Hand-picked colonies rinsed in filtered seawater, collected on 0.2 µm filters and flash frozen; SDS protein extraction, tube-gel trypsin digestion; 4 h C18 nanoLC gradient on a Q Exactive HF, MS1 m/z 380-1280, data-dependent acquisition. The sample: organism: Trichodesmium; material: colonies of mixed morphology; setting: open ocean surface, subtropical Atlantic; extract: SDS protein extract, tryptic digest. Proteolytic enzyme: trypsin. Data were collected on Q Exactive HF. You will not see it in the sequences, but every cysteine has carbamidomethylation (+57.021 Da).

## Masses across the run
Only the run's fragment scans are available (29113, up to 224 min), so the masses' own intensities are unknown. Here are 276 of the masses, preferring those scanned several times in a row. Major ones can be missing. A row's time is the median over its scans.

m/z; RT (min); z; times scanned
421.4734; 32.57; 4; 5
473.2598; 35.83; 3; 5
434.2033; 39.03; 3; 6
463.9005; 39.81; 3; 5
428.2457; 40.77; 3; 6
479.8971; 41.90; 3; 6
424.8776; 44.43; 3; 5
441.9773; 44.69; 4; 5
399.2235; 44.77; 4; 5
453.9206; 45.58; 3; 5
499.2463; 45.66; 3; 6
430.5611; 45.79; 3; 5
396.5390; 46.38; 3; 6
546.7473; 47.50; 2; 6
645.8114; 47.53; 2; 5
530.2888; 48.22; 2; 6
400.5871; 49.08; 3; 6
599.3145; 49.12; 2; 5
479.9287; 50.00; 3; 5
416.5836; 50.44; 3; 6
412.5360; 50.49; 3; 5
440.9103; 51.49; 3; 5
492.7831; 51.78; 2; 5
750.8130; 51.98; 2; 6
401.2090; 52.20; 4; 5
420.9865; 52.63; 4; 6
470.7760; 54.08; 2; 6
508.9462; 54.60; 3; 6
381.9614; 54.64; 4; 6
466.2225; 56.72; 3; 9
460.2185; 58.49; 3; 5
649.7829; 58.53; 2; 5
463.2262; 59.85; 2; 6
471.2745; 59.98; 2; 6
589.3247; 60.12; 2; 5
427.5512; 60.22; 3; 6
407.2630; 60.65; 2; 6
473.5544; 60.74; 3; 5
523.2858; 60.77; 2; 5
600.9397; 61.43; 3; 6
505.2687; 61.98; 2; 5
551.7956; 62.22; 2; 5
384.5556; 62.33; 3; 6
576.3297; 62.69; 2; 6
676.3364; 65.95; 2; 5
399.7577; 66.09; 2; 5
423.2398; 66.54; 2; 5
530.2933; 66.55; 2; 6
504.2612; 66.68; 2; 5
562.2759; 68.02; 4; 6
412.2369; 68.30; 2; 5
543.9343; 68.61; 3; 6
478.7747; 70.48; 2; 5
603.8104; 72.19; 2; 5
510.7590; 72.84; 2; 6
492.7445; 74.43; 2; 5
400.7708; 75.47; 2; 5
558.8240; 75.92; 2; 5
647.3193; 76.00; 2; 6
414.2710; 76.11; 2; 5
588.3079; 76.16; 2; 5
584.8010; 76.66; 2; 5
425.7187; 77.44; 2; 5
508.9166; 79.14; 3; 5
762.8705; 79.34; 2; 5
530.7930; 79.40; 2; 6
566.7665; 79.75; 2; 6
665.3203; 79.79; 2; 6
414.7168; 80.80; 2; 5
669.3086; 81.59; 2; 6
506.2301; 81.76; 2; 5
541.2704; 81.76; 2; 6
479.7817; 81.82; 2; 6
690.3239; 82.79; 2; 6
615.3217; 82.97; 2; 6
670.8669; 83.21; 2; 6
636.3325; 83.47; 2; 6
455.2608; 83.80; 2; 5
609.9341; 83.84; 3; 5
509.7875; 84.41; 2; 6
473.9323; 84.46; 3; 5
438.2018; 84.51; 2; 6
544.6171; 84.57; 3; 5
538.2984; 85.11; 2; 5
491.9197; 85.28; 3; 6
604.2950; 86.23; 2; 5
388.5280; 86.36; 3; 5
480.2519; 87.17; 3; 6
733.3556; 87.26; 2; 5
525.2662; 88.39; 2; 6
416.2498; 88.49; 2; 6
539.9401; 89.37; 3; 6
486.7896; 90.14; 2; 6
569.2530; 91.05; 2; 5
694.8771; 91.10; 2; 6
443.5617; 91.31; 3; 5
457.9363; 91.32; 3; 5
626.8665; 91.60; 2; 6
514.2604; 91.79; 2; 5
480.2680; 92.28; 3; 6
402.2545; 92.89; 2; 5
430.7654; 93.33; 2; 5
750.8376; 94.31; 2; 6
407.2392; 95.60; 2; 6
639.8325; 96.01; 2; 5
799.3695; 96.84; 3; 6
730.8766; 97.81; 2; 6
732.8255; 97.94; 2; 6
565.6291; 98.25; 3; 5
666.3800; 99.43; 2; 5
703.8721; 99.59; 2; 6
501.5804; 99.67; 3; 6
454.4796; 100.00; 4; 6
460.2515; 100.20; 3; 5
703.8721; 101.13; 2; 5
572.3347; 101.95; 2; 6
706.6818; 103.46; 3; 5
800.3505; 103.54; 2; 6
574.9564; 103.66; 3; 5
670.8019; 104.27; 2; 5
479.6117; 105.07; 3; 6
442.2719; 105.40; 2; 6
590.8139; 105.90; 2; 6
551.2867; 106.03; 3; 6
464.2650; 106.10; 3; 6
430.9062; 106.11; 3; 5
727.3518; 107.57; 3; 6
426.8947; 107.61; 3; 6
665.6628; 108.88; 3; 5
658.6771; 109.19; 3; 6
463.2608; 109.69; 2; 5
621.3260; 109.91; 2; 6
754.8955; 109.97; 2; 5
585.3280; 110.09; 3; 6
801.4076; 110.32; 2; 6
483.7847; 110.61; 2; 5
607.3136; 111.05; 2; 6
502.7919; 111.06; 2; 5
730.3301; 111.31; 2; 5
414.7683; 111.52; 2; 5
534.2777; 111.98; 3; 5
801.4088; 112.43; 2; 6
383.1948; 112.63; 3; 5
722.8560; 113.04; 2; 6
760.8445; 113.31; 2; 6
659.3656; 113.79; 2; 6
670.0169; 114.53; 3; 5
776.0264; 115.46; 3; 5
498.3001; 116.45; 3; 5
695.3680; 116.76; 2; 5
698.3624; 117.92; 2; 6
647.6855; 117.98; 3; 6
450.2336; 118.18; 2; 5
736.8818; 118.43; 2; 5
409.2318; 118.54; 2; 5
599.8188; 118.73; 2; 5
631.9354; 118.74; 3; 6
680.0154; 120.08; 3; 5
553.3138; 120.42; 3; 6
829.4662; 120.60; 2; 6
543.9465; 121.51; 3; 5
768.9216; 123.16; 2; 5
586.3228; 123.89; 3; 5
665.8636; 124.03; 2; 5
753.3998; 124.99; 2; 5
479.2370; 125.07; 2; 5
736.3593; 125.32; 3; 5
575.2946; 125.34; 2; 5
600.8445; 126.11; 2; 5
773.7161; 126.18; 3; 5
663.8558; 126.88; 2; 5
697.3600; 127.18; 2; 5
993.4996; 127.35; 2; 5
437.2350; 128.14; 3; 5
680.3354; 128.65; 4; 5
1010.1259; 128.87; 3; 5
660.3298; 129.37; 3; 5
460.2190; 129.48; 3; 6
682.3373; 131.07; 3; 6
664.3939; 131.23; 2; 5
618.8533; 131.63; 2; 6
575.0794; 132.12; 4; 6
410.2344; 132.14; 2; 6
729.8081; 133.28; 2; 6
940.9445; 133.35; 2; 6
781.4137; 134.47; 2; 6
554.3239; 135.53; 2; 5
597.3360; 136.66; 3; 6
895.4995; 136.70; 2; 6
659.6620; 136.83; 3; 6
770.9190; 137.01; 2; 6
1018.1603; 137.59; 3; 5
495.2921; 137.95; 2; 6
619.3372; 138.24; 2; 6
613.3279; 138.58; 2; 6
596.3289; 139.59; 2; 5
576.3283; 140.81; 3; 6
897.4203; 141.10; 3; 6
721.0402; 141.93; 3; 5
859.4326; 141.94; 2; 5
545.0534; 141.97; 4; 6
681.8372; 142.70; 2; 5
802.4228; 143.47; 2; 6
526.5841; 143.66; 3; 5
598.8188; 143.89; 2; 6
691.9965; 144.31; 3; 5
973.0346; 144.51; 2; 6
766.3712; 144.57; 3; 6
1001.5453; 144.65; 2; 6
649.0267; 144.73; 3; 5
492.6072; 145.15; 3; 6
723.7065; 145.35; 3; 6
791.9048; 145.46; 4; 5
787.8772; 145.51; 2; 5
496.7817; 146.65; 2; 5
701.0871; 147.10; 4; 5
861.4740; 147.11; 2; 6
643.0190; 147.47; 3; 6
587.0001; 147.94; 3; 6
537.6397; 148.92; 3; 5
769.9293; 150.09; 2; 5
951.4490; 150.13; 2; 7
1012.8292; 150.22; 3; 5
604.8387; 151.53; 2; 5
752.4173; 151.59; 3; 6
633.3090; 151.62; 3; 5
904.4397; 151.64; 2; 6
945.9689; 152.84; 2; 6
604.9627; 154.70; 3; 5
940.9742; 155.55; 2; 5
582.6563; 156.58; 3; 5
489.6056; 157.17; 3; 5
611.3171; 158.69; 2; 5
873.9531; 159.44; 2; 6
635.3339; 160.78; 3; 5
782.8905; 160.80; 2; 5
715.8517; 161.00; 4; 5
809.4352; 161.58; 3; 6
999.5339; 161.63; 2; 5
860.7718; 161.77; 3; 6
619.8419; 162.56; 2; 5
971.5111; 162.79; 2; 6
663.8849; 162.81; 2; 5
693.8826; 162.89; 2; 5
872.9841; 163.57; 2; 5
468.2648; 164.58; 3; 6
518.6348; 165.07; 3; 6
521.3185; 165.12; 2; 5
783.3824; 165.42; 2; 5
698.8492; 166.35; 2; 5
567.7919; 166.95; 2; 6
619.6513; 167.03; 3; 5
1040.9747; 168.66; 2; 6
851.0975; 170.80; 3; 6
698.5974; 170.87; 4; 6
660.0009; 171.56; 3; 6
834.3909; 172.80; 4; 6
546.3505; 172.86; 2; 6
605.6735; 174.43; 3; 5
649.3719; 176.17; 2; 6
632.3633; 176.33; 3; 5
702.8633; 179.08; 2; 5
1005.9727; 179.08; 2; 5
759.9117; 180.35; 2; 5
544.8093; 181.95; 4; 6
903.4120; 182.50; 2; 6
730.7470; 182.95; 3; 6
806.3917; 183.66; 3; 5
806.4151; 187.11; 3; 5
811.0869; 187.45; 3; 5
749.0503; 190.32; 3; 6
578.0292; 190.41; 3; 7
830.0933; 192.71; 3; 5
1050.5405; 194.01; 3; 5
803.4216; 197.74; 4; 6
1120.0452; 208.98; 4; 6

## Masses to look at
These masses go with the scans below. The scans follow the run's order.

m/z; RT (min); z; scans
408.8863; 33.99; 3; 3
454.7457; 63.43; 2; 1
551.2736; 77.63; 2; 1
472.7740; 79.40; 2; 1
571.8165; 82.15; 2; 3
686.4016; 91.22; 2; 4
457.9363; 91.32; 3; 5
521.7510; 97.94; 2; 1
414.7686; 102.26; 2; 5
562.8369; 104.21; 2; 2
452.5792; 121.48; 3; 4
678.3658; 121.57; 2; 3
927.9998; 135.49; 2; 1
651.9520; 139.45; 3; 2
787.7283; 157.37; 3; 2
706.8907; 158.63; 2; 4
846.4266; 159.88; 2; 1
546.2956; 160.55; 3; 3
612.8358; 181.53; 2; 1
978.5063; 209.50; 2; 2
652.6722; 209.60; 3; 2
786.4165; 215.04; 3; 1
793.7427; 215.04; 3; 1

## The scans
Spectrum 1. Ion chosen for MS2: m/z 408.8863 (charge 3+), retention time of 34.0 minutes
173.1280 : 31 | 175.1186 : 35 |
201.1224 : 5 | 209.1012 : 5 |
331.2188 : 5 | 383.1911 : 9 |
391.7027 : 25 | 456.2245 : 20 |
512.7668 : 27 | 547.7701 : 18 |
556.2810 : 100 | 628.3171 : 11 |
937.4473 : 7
Ion assignments: {"y1": 175.12, "y2": 331.22, "y6++": 391.70, "y7++": 456.22, "y8++": 512.77, "y9++": 556.28, "b2": 201.12, "y5-NH3": 628.32, "y9-NH3++": 547.77, "a2": 173.13, "HA internal": 209.10}
Peptide: ISLEHANERR (0.99)

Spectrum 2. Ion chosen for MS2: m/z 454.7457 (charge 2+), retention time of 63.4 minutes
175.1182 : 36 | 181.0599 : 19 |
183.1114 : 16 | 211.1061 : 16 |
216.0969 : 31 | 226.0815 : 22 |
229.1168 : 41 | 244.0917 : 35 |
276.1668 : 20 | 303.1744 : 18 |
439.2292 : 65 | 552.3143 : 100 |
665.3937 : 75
Ion assignments: {"y1": 175.12, "y2": 276.17, "y3": 439.23, "y4": 552.31, "y5": 665.39, "b2": 244.09, "b2-H2O": 226.08, "a2": 216.10}
Peptide: NEIIYTR (0.99)

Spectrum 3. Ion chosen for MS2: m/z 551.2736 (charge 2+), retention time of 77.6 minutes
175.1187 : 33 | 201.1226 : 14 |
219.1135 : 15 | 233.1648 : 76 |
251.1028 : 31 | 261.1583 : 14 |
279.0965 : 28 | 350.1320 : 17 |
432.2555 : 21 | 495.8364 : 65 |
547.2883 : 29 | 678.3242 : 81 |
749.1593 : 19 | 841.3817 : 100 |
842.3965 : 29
Ion assignments: {"y1": 175.12, "y3": 432.26, "y4": 547.29, "y5": 678.32, "y6": 841.38, "b2": 261.16, "a2": 233.16}
Peptide: IFYMDKER (0.99)

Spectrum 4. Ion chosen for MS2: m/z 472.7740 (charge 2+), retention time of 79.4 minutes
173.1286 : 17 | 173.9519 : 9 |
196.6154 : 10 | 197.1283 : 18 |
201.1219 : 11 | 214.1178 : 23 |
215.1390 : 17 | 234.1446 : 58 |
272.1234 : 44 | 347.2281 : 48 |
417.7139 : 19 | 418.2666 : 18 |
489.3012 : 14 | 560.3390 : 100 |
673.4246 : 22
Ion assignments: {"y2": 234.14, "y3": 347.23, "y4": 418.27, "y5": 489.30, "y6": 560.34, "y7": 673.42, "b3": 272.12, "LS-CO internal": 173.13, "LS internal": 201.12, "AAA internal": 214.12}
Peptide: AAEIAAALSK (0.99)

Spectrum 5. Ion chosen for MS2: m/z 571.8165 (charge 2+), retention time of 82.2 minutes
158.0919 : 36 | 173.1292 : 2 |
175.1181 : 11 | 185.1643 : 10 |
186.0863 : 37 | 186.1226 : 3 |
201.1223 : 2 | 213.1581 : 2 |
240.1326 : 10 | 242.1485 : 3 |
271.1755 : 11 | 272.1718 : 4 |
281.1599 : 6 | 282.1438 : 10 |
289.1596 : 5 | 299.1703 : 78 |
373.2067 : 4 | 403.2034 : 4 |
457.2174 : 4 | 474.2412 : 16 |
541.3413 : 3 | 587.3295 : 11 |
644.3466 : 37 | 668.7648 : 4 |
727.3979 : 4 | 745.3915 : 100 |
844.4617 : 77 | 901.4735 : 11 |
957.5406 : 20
Ion assignments: {"y1": 175.12, "y2": 289.16, "y3": 403.20, "y4": 474.24, "y5": 587.33, "y6": 644.35, "y7": 745.39, "y8": 844.46, "y9": 957.54, "b2": 186.09, "b3": 299.17, "y4-NH3": 457.22, "b3-H2O": 281.16, "b3-NH3": 282.14, "a2": 158.09, "a3": 271.18, "VT-CO internal": 173.13, "LV-CO internal": 185.16, "VT internal": 201.12, "LV internal": 213.16, "GIA internal": 242.15}
Peptide: NALVTGIANNR (0.99)

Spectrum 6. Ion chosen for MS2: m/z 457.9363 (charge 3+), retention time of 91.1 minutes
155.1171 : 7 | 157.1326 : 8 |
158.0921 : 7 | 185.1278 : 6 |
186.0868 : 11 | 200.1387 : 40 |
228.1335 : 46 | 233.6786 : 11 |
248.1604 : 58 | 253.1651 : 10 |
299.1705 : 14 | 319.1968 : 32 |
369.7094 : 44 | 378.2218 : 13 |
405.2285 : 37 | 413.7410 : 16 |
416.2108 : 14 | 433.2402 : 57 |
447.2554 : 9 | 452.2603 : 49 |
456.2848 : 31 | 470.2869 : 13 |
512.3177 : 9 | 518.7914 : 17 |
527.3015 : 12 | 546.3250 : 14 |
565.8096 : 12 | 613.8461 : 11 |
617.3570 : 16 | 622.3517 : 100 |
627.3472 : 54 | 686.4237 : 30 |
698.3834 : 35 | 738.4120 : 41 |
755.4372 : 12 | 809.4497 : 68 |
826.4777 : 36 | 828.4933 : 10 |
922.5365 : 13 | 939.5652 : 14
Ion assignments: {"y2": 248.16, "y3": 319.20, "y4": 433.24, "y5": 546.33, "y6": 617.36, "y10++": 565.81, "y11++": 622.35, "b6": 755.44, "b6++": 378.22, "b7": 826.48, "b7++": 413.74, "b8": 939.57, "b8++": 470.29, "b9++": 527.30, "y4-NH3": 416.21, "y11-NH3++": 613.85, "b6-NH3": 738.41, "b6-NH3++": 369.71, "b7-NH3": 809.45, "b7-NH3++": 405.23, "b8-NH3": 922.54, "b9-NH3++": 518.79, "prec-NH3+++": 452.26, "AI-CO internal": 157.13, "NA-CO internal": 158.09, "AI internal": 185.13, "NA internal": 186.09, "IN-CO internal": 200.14, "IN internal": 228.13, "AIN internal": 299.17, "LRLE internal": 512.32}
Peptide: KLRLEDAINATK (0.40); or KLRIEDALNATK (0.40); or KLRLEDALNATK (0.20)

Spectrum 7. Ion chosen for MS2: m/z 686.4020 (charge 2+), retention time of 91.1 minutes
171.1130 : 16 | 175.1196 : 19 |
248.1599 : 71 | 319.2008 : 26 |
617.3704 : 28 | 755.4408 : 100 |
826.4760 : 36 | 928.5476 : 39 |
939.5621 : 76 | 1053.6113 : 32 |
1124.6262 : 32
Ion assignments: {"y2": 248.16, "y3": 319.20, "y6": 617.37, "b6": 755.44, "b7": 826.48, "b8": 939.56, "b9": 1053.61, "b10": 1124.63}
Peptide: KLRLEDAINATK (0.35); or KLRIEDALNATK (0.35); or KLRLEDALNATK (0.15)

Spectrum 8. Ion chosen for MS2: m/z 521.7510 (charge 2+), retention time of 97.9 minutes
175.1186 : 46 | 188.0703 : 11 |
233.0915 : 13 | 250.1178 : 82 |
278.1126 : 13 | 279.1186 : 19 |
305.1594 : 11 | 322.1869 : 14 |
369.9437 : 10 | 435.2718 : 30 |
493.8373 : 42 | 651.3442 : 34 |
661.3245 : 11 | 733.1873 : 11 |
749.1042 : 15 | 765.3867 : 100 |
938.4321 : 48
Ion assignments: {"y1": 175.12, "y2": 322.19, "y3": 435.27, "y5": 651.34, "y6": 765.39, "b2": 278.11, "y2-NH3": 305.16, "a2": 250.12}
Peptide: NYNSELFR (0.90)

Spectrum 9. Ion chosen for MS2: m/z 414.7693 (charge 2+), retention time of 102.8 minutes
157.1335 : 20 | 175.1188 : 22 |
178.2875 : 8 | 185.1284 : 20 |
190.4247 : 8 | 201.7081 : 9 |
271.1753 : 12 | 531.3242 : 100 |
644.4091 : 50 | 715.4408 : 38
Ion assignments: {"y1": 175.12, "y5": 531.32, "y6": 644.41, "y7": 715.44, "b2": 185.13, "y2-NH3": 271.18, "a2": 157.13}
Peptide: LAITAAIR (0.85)

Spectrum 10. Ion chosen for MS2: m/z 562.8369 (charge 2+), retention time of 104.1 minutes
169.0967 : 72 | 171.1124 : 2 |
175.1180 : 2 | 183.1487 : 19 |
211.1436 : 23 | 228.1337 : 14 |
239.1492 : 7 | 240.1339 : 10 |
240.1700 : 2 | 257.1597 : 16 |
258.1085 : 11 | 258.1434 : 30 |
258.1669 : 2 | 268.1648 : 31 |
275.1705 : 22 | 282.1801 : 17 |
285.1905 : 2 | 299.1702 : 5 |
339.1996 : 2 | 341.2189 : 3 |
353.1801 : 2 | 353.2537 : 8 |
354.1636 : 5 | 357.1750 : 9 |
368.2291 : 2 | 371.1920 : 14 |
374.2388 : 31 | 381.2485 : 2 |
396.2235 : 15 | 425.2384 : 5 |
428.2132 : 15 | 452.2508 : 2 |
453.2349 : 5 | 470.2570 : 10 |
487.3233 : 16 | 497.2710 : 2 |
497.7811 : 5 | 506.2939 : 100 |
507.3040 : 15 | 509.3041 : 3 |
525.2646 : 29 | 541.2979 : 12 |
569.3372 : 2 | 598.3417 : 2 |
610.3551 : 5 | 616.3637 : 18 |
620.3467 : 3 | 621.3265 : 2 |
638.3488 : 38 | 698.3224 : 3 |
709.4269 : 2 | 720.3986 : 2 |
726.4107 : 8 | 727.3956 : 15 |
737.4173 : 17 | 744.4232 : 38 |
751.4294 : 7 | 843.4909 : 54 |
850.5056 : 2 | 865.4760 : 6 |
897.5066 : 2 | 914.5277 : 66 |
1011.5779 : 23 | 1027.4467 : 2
Ion assignments: nothing assigned
Peptide: unknown

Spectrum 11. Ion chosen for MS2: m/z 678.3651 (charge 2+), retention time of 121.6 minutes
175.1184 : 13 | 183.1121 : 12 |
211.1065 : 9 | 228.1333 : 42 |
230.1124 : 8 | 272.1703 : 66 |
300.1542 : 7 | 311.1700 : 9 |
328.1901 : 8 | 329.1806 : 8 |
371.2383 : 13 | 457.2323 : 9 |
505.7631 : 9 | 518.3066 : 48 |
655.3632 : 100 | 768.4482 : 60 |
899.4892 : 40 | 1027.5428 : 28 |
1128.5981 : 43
Ion assignments: {"y1": 175.12, "y2": 272.17, "y3": 371.24, "y4": 518.31, "y5": 655.36, "y5++": 328.19, "y6": 768.45, "y7": 899.49, "y8": 1027.54, "y9": 1128.60, "b2": 228.13, "b3": 329.18, "y8-NH3++": 505.76, "b2-NH3": 211.11, "b3-H2O": 311.17, "TQ internal": 230.11}
Peptide: LNTQMIHFVPR (0.80); or LNTQMLHFVPR (0.15)

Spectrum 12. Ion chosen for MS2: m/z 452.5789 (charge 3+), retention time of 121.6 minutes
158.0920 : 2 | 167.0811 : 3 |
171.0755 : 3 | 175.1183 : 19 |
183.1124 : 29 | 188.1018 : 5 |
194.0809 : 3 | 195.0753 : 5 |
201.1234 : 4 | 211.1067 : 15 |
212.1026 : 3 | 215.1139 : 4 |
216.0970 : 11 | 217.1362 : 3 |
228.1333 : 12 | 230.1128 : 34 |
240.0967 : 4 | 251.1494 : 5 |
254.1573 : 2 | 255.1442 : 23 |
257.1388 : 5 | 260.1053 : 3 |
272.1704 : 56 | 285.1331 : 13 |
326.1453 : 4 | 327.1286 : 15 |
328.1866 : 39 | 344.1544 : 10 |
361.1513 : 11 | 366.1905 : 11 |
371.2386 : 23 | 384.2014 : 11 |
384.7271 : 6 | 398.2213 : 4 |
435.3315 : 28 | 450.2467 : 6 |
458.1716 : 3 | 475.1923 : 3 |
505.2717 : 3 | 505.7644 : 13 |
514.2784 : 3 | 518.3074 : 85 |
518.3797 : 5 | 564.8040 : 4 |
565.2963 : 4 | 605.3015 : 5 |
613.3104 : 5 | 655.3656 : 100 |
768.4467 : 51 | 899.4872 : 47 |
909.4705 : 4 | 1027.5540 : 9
Ion assignments: {"y1": 175.12, "y2": 272.17, "y3": 371.24, "y4": 518.31, "y5": 655.37, "y5++": 328.19, "y6": 768.45, "y6++": 384.73, "y7": 899.49, "y7++": 450.25, "y8": 1027.55, "y8++": 514.28, "y9++": 564.80, "b2": 228.13, "y1-NH3": 158.09, "y2-NH3": 255.14, "y8-NH3++": 505.76, "y10-NH3++": 613.31, "b2-NH3": 211.11, "NT-CO internal": 188.10, "TQ-H2O internal": 212.10, "NT internal": 216.10, "TQ internal": 230.11, "IH internal": 251.15, "HF-CO internal": 257.14, "QM internal": 260.11, "HF internal": 285.13, "NTQ-H2O internal": 326.15, "NTQ internal": 344.15, "TQM internal": 361.15, "HFV internal": 384.20, "NTQM internal": 475.19}
Peptide: LNTQMIHFVPR (0.80); or LNTQMLHFVPR (0.15)

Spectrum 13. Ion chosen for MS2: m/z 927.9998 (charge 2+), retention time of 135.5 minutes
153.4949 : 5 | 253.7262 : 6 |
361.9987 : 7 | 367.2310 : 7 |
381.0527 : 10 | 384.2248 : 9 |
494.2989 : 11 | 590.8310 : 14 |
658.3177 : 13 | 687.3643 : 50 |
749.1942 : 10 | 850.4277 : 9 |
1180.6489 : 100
Ion assignments: {"y7": 687.36, "y12": 1180.65, "y12++": 590.83, "b4": 384.22, "b6-NH3": 658.32, "PPTVV internal": 494.30}
Peptide: VGINYQPPTVVPGSDLAK (0.60)

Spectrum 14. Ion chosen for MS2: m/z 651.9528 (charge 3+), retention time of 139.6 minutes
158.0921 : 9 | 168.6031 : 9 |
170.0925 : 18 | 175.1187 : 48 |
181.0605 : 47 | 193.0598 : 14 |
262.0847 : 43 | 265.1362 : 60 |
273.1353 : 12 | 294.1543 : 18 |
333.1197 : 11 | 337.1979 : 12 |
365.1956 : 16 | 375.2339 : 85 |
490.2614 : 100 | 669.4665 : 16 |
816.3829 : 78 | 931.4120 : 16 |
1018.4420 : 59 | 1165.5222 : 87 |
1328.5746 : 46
Ion assignments: {"y1": 175.12, "y8": 1018.44, "y9": 1165.52, "y10": 1328.57, "b2": 262.08, "b3": 333.12, "y1-NH3": 158.09, "GVH internal": 294.15}
Peptide: NM(+15.99)AGVHYFTDYYDSVR (0.90)

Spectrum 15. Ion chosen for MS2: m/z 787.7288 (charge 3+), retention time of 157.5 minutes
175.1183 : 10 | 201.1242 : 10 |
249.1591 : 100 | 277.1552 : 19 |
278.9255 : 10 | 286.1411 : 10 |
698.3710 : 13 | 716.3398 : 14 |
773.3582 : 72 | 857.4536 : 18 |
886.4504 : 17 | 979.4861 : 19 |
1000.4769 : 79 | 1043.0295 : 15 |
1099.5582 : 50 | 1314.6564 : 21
Ion assignments: nothing assigned
Peptide: unidentified

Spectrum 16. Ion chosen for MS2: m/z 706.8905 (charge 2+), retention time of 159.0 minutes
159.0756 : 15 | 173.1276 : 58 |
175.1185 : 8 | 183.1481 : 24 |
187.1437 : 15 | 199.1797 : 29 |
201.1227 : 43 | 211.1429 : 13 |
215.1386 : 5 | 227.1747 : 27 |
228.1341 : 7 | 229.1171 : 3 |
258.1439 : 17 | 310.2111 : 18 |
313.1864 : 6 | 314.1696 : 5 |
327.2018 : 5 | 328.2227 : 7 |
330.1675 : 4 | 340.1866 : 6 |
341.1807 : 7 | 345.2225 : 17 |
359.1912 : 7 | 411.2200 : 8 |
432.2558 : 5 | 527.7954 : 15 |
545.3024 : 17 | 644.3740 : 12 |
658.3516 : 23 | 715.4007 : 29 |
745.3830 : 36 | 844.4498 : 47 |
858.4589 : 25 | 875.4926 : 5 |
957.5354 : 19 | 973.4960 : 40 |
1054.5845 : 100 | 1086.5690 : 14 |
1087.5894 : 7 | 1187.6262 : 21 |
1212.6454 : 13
Ion assignments: nothing assigned
Peptide: not identified

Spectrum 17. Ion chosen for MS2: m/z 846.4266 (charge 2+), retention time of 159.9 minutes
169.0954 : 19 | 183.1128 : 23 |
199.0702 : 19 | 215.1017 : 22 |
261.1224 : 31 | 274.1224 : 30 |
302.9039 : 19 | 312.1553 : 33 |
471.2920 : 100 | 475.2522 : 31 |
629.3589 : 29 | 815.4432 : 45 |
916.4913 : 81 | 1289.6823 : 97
Ion assignments: {"y4": 471.29, "y6": 629.36, "y7": 815.44, "y8": 916.49, "y11": 1289.68, "b2": 274.12, "PY internal": 261.12, "PYIT internal": 475.25}
Peptide: ICEPYITWGTPNLK (0.90)

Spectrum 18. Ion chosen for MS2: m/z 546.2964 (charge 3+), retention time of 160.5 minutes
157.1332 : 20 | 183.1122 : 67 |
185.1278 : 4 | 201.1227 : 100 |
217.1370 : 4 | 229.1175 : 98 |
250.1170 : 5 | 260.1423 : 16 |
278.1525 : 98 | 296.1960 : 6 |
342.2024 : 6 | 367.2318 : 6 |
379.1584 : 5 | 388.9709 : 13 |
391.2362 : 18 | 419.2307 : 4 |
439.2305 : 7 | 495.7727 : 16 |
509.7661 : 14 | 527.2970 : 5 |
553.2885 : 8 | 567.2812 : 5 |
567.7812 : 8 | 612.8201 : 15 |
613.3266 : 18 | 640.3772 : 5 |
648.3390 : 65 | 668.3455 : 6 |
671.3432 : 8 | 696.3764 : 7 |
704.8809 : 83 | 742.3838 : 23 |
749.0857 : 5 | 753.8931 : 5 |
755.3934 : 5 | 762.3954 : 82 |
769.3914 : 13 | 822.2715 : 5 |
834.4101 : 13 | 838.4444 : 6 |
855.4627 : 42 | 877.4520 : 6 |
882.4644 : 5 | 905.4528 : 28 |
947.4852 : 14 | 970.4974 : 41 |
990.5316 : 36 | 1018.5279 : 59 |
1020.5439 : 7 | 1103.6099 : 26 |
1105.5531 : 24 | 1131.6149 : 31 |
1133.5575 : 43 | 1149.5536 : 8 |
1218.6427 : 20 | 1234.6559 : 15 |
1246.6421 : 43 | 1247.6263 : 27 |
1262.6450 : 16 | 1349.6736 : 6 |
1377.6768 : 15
Ion assignments: {"y2": 278.15, "y3": 391.24, "y5": 668.35, "y6": 769.39, "y7": 882.46, "y10++": 612.82, "y11++": 648.34, "y12++": 704.88, "y13++": 762.40, "b2": 229.12, "b3": 342.20, "b7": 755.39, "b11": 1246.64, "y2-H2O": 260.14, "y12-NH3++": 696.38, "y13-NH3++": 753.89, "a2": 201.12, "a11": 1218.64, "LA-CO internal": 157.13, "LA internal": 185.13, "TNY internal": 379.16, "y10++ isotope": 613.33}
Peptide: LDLAGRELTNYLMK (0.99)

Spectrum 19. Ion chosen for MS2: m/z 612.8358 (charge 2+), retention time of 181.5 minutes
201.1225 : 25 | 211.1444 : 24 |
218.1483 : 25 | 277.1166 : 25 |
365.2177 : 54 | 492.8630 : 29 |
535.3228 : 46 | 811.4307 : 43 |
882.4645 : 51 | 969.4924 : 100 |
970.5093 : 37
Ion assignments: {"y2": 218.15, "y3": 365.22, "y5": 535.32, "y7": 811.43, "y8": 882.46, "y9": 969.49, "y2-NH3": 201.12, "FE internal": 277.12}
Peptide: AALSAFEAVFAK (0.99)

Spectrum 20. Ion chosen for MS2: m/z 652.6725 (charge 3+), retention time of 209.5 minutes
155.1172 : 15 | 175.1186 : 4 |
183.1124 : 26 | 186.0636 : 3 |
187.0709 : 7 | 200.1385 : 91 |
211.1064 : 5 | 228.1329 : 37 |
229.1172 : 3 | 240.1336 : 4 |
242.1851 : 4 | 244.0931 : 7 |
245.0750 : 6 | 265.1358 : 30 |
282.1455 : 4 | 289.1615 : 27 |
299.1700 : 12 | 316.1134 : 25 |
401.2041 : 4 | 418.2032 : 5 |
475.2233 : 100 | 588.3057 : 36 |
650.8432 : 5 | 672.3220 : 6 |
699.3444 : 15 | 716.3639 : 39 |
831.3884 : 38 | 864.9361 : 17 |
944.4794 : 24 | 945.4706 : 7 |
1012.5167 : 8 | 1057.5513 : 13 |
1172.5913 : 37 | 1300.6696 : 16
Ion assignments: {"y1": 175.12, "y3": 289.16, "y4": 418.20, "y5": 475.22, "y6": 588.31, "y7": 716.36, "y8": 831.39, "y9": 944.48, "y10": 1057.55, "y11": 1172.59, "y12": 1300.67, "y12++": 650.84, "y16++": 864.94, "b2": 228.13, "b3": 299.17, "b9": 1012.52, "y7-NH3": 699.34, "b2-NH3": 211.11, "b3-NH3": 282.15, "a2": 200.14, "AD internal": 187.07, "DL internal": 229.12, "IK internal": 242.19, "DQ internal": 244.09, "DE internal": 245.08, "ADE internal": 316.11}
Peptide: NLADEIKDLLDQLGEGGR (0.99)

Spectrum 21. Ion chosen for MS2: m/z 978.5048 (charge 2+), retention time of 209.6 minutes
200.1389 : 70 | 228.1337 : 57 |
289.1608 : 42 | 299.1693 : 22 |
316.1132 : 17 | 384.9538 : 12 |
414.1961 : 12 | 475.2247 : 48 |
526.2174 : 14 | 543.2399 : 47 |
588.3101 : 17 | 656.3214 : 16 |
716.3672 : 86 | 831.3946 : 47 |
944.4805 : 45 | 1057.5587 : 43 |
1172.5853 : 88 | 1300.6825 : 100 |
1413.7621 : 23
The same neutral mass as scan 20, at another charge and at about the same time. The peaks in common include that scan's y5, y6, y7, y8, y9, y10, y11 and y12.
Ion assignments: {"y3": 289.16, "y5": 475.22, "y6": 588.31, "y7": 716.37, "y8": 831.39, "y9": 944.48, "y10": 1057.56, "y11": 1172.59, "y12": 1300.68, "y13": 1413.76, "b2": 228.13, "b3": 299.17, "b4": 414.20, "b5": 543.24, "b6": 656.32, "b5-NH3": 526.22, "a2": 200.14, "ADE internal": 316.11}
Peptide: NLADEIKDLLDQLGEGGR (0.99)

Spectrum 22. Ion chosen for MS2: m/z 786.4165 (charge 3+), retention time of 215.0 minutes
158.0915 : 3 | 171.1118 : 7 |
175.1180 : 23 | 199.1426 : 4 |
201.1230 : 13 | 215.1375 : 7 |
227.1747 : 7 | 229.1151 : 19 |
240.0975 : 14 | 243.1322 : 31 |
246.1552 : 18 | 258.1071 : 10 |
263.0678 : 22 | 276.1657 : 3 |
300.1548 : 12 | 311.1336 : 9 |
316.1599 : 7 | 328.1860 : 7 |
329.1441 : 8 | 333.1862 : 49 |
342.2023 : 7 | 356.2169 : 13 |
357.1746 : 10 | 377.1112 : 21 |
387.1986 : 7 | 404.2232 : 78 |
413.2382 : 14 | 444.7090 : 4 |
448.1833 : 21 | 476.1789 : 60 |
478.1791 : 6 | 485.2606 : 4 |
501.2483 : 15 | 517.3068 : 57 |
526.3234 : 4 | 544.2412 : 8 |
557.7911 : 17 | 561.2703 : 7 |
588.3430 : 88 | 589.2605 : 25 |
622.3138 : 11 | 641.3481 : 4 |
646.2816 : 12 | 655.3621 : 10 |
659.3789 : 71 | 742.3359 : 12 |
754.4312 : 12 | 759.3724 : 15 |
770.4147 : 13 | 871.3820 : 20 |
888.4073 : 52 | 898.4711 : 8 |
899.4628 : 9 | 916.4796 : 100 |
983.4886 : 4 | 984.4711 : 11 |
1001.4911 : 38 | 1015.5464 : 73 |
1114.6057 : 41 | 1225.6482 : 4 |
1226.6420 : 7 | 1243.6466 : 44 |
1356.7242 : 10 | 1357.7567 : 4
Ion assignments: {"y1": 175.12, "y2": 246.16, "y3": 333.19, "y4": 404.22, "y5": 517.31, "y6": 588.34, "y7": 659.38, "y9": 916.48, "y10": 1015.55, "y11": 1114.61, "y12": 1243.65, "b2": 263.07, "b3": 377.11, "b4": 476.18, "b5": 589.26, "b6": 646.28, "b7": 759.37, "b8": 888.41, "b9": 1001.49, "y1-NH3": 158.09, "y3-NH3": 316.16, "y4-NH3": 387.20, "y8-NH3": 770.41, "y9-H2O": 898.47, "y12-H2O": 1225.65, "b7-NH3": 742.34, "b8-NH3": 871.38, "b9-H2O": 983.49, "b9-NH3": 984.47, "a4": 448.18, "a5": 561.27, "IG internal": 171.11, "VV internal": 199.14, "EV-CO internal": 201.12, "LE-CO internal": 215.14, "II internal": 227.17, "EV internal": 229.12, "EQ-H2O internal": 240.10, "LE internal": 243.13, "EQ internal": 258.11, "GLE internal": 300.15, "EVV internal": 328.19, "DNV internal": 329.14, "IEV internal": 342.20, "LEI internal": 356.22, "VEQ internal": 357.17, "IGLE internal": 413.24, "EIIE internal": 485.26}
Peptide: M(+15.99)DNVIGLEIIEVVEQAAIASAR (0.99)

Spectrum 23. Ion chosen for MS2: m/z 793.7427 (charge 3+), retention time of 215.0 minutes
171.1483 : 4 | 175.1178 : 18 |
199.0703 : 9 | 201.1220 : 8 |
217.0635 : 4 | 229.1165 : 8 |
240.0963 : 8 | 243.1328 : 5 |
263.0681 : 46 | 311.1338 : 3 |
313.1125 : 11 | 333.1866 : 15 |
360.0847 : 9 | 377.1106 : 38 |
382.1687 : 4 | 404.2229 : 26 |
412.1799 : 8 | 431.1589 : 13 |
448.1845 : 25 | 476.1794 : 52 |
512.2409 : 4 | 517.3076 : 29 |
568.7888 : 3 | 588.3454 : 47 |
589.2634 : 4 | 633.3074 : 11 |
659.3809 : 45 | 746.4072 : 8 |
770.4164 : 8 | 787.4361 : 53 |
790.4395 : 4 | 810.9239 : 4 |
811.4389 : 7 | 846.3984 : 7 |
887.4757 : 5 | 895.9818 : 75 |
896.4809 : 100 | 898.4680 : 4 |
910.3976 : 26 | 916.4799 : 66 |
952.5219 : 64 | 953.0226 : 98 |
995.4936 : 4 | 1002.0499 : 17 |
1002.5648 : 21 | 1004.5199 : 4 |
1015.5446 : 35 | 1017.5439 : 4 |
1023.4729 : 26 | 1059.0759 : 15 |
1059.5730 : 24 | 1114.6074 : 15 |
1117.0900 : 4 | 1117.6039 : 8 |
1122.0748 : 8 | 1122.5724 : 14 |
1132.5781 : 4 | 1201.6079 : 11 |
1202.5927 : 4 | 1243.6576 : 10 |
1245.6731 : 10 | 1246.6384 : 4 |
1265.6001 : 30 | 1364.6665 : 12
Relative to scan 22, this peptide measures about 21.98 Da heavier. The peaks in common include that scan's y4, y5, y6, y7, y9, y10, y11 and y12. Shifted by that mass: scan 22's b8 to 910.40, b9 to 1023.47.
Ion assignments: {"y1": 175.12, "y3": 333.19, "y4": 404.22, "y5": 517.31, "y6": 588.35, "y7": 659.38, "y8": 787.44, "y9": 916.48, "y10": 1015.54, "y11": 1114.61, "y12": 1243.66, "y15++": 810.92, "y17++": 895.98, "y18++": 952.52, "y19++": 1002.05, "y20++": 1059.08, "b2": 263.07, "b3": 377.11, "b4": 476.18, "b5": 589.26, "b8": 910.40, "b9": 1023.47, "b11": 1265.60, "b12": 1364.67, "y8-NH3": 770.42, "y9-H2O": 898.47, "y17-NH3++": 887.48, "b2-CH4SO": 199.07, "b3-CH4SO": 313.11, "b3-NH3": 360.08, "b4-CH4SO": 412.18, "b11-CH4SO": 1201.61, "a4": 448.18, "EV-CO internal": 201.12, "EV internal": 229.12, "IE internal": 243.13, "y17++ isotope": 896.48, "y18++ isotope": 953.02, "y20++ isotope": 1059.57}
Peptide: M(+15.99)DNVIGLEIIEVVEQAAIASAR, carrying a sodium ion in place of a proton (+21.982 Da) at an undetermined site (0.90)

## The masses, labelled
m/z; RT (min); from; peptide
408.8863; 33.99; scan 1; ISLEHANERR
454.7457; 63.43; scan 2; NEIIYTR
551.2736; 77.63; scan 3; IFYMDKER
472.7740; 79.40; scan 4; AAEIAAALSK
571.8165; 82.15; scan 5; NALVTGIANNR
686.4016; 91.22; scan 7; KLRLEDAINATK (I or L uncertain)
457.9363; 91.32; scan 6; KLRLEDAINATK (I or L uncertain)
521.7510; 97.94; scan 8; NYNSELFR
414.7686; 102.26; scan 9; LAITAAIR
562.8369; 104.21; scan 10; not assigned
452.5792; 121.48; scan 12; LNTQMIHFVPR (I or L uncertain)
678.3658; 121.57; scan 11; LNTQMIHFVPR (I or L uncertain)
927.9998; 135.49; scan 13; VGINYQPPTVVPGSDLAK (uncertain)
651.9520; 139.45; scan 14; NM(+15.99)AGVHYFTDYYDSVR
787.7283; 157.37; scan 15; not assigned
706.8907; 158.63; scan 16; not assigned
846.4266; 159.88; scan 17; ICEPYITWGTPNLK
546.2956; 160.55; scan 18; LDLAGRELTNYLMK
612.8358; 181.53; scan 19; AALSAFEAVFAK
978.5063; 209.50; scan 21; NLADEIKDLLDQLGEGGR
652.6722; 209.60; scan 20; NLADEIKDLLDQLGEGGR
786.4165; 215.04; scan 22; M(+15.99)DNVIGLEIIEVVEQAAIASAR
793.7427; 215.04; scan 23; M(+15.99)DNVIGLEIIEVVEQAAIASAR + a sodium ion in place of a proton (+21.982 Da) (site open)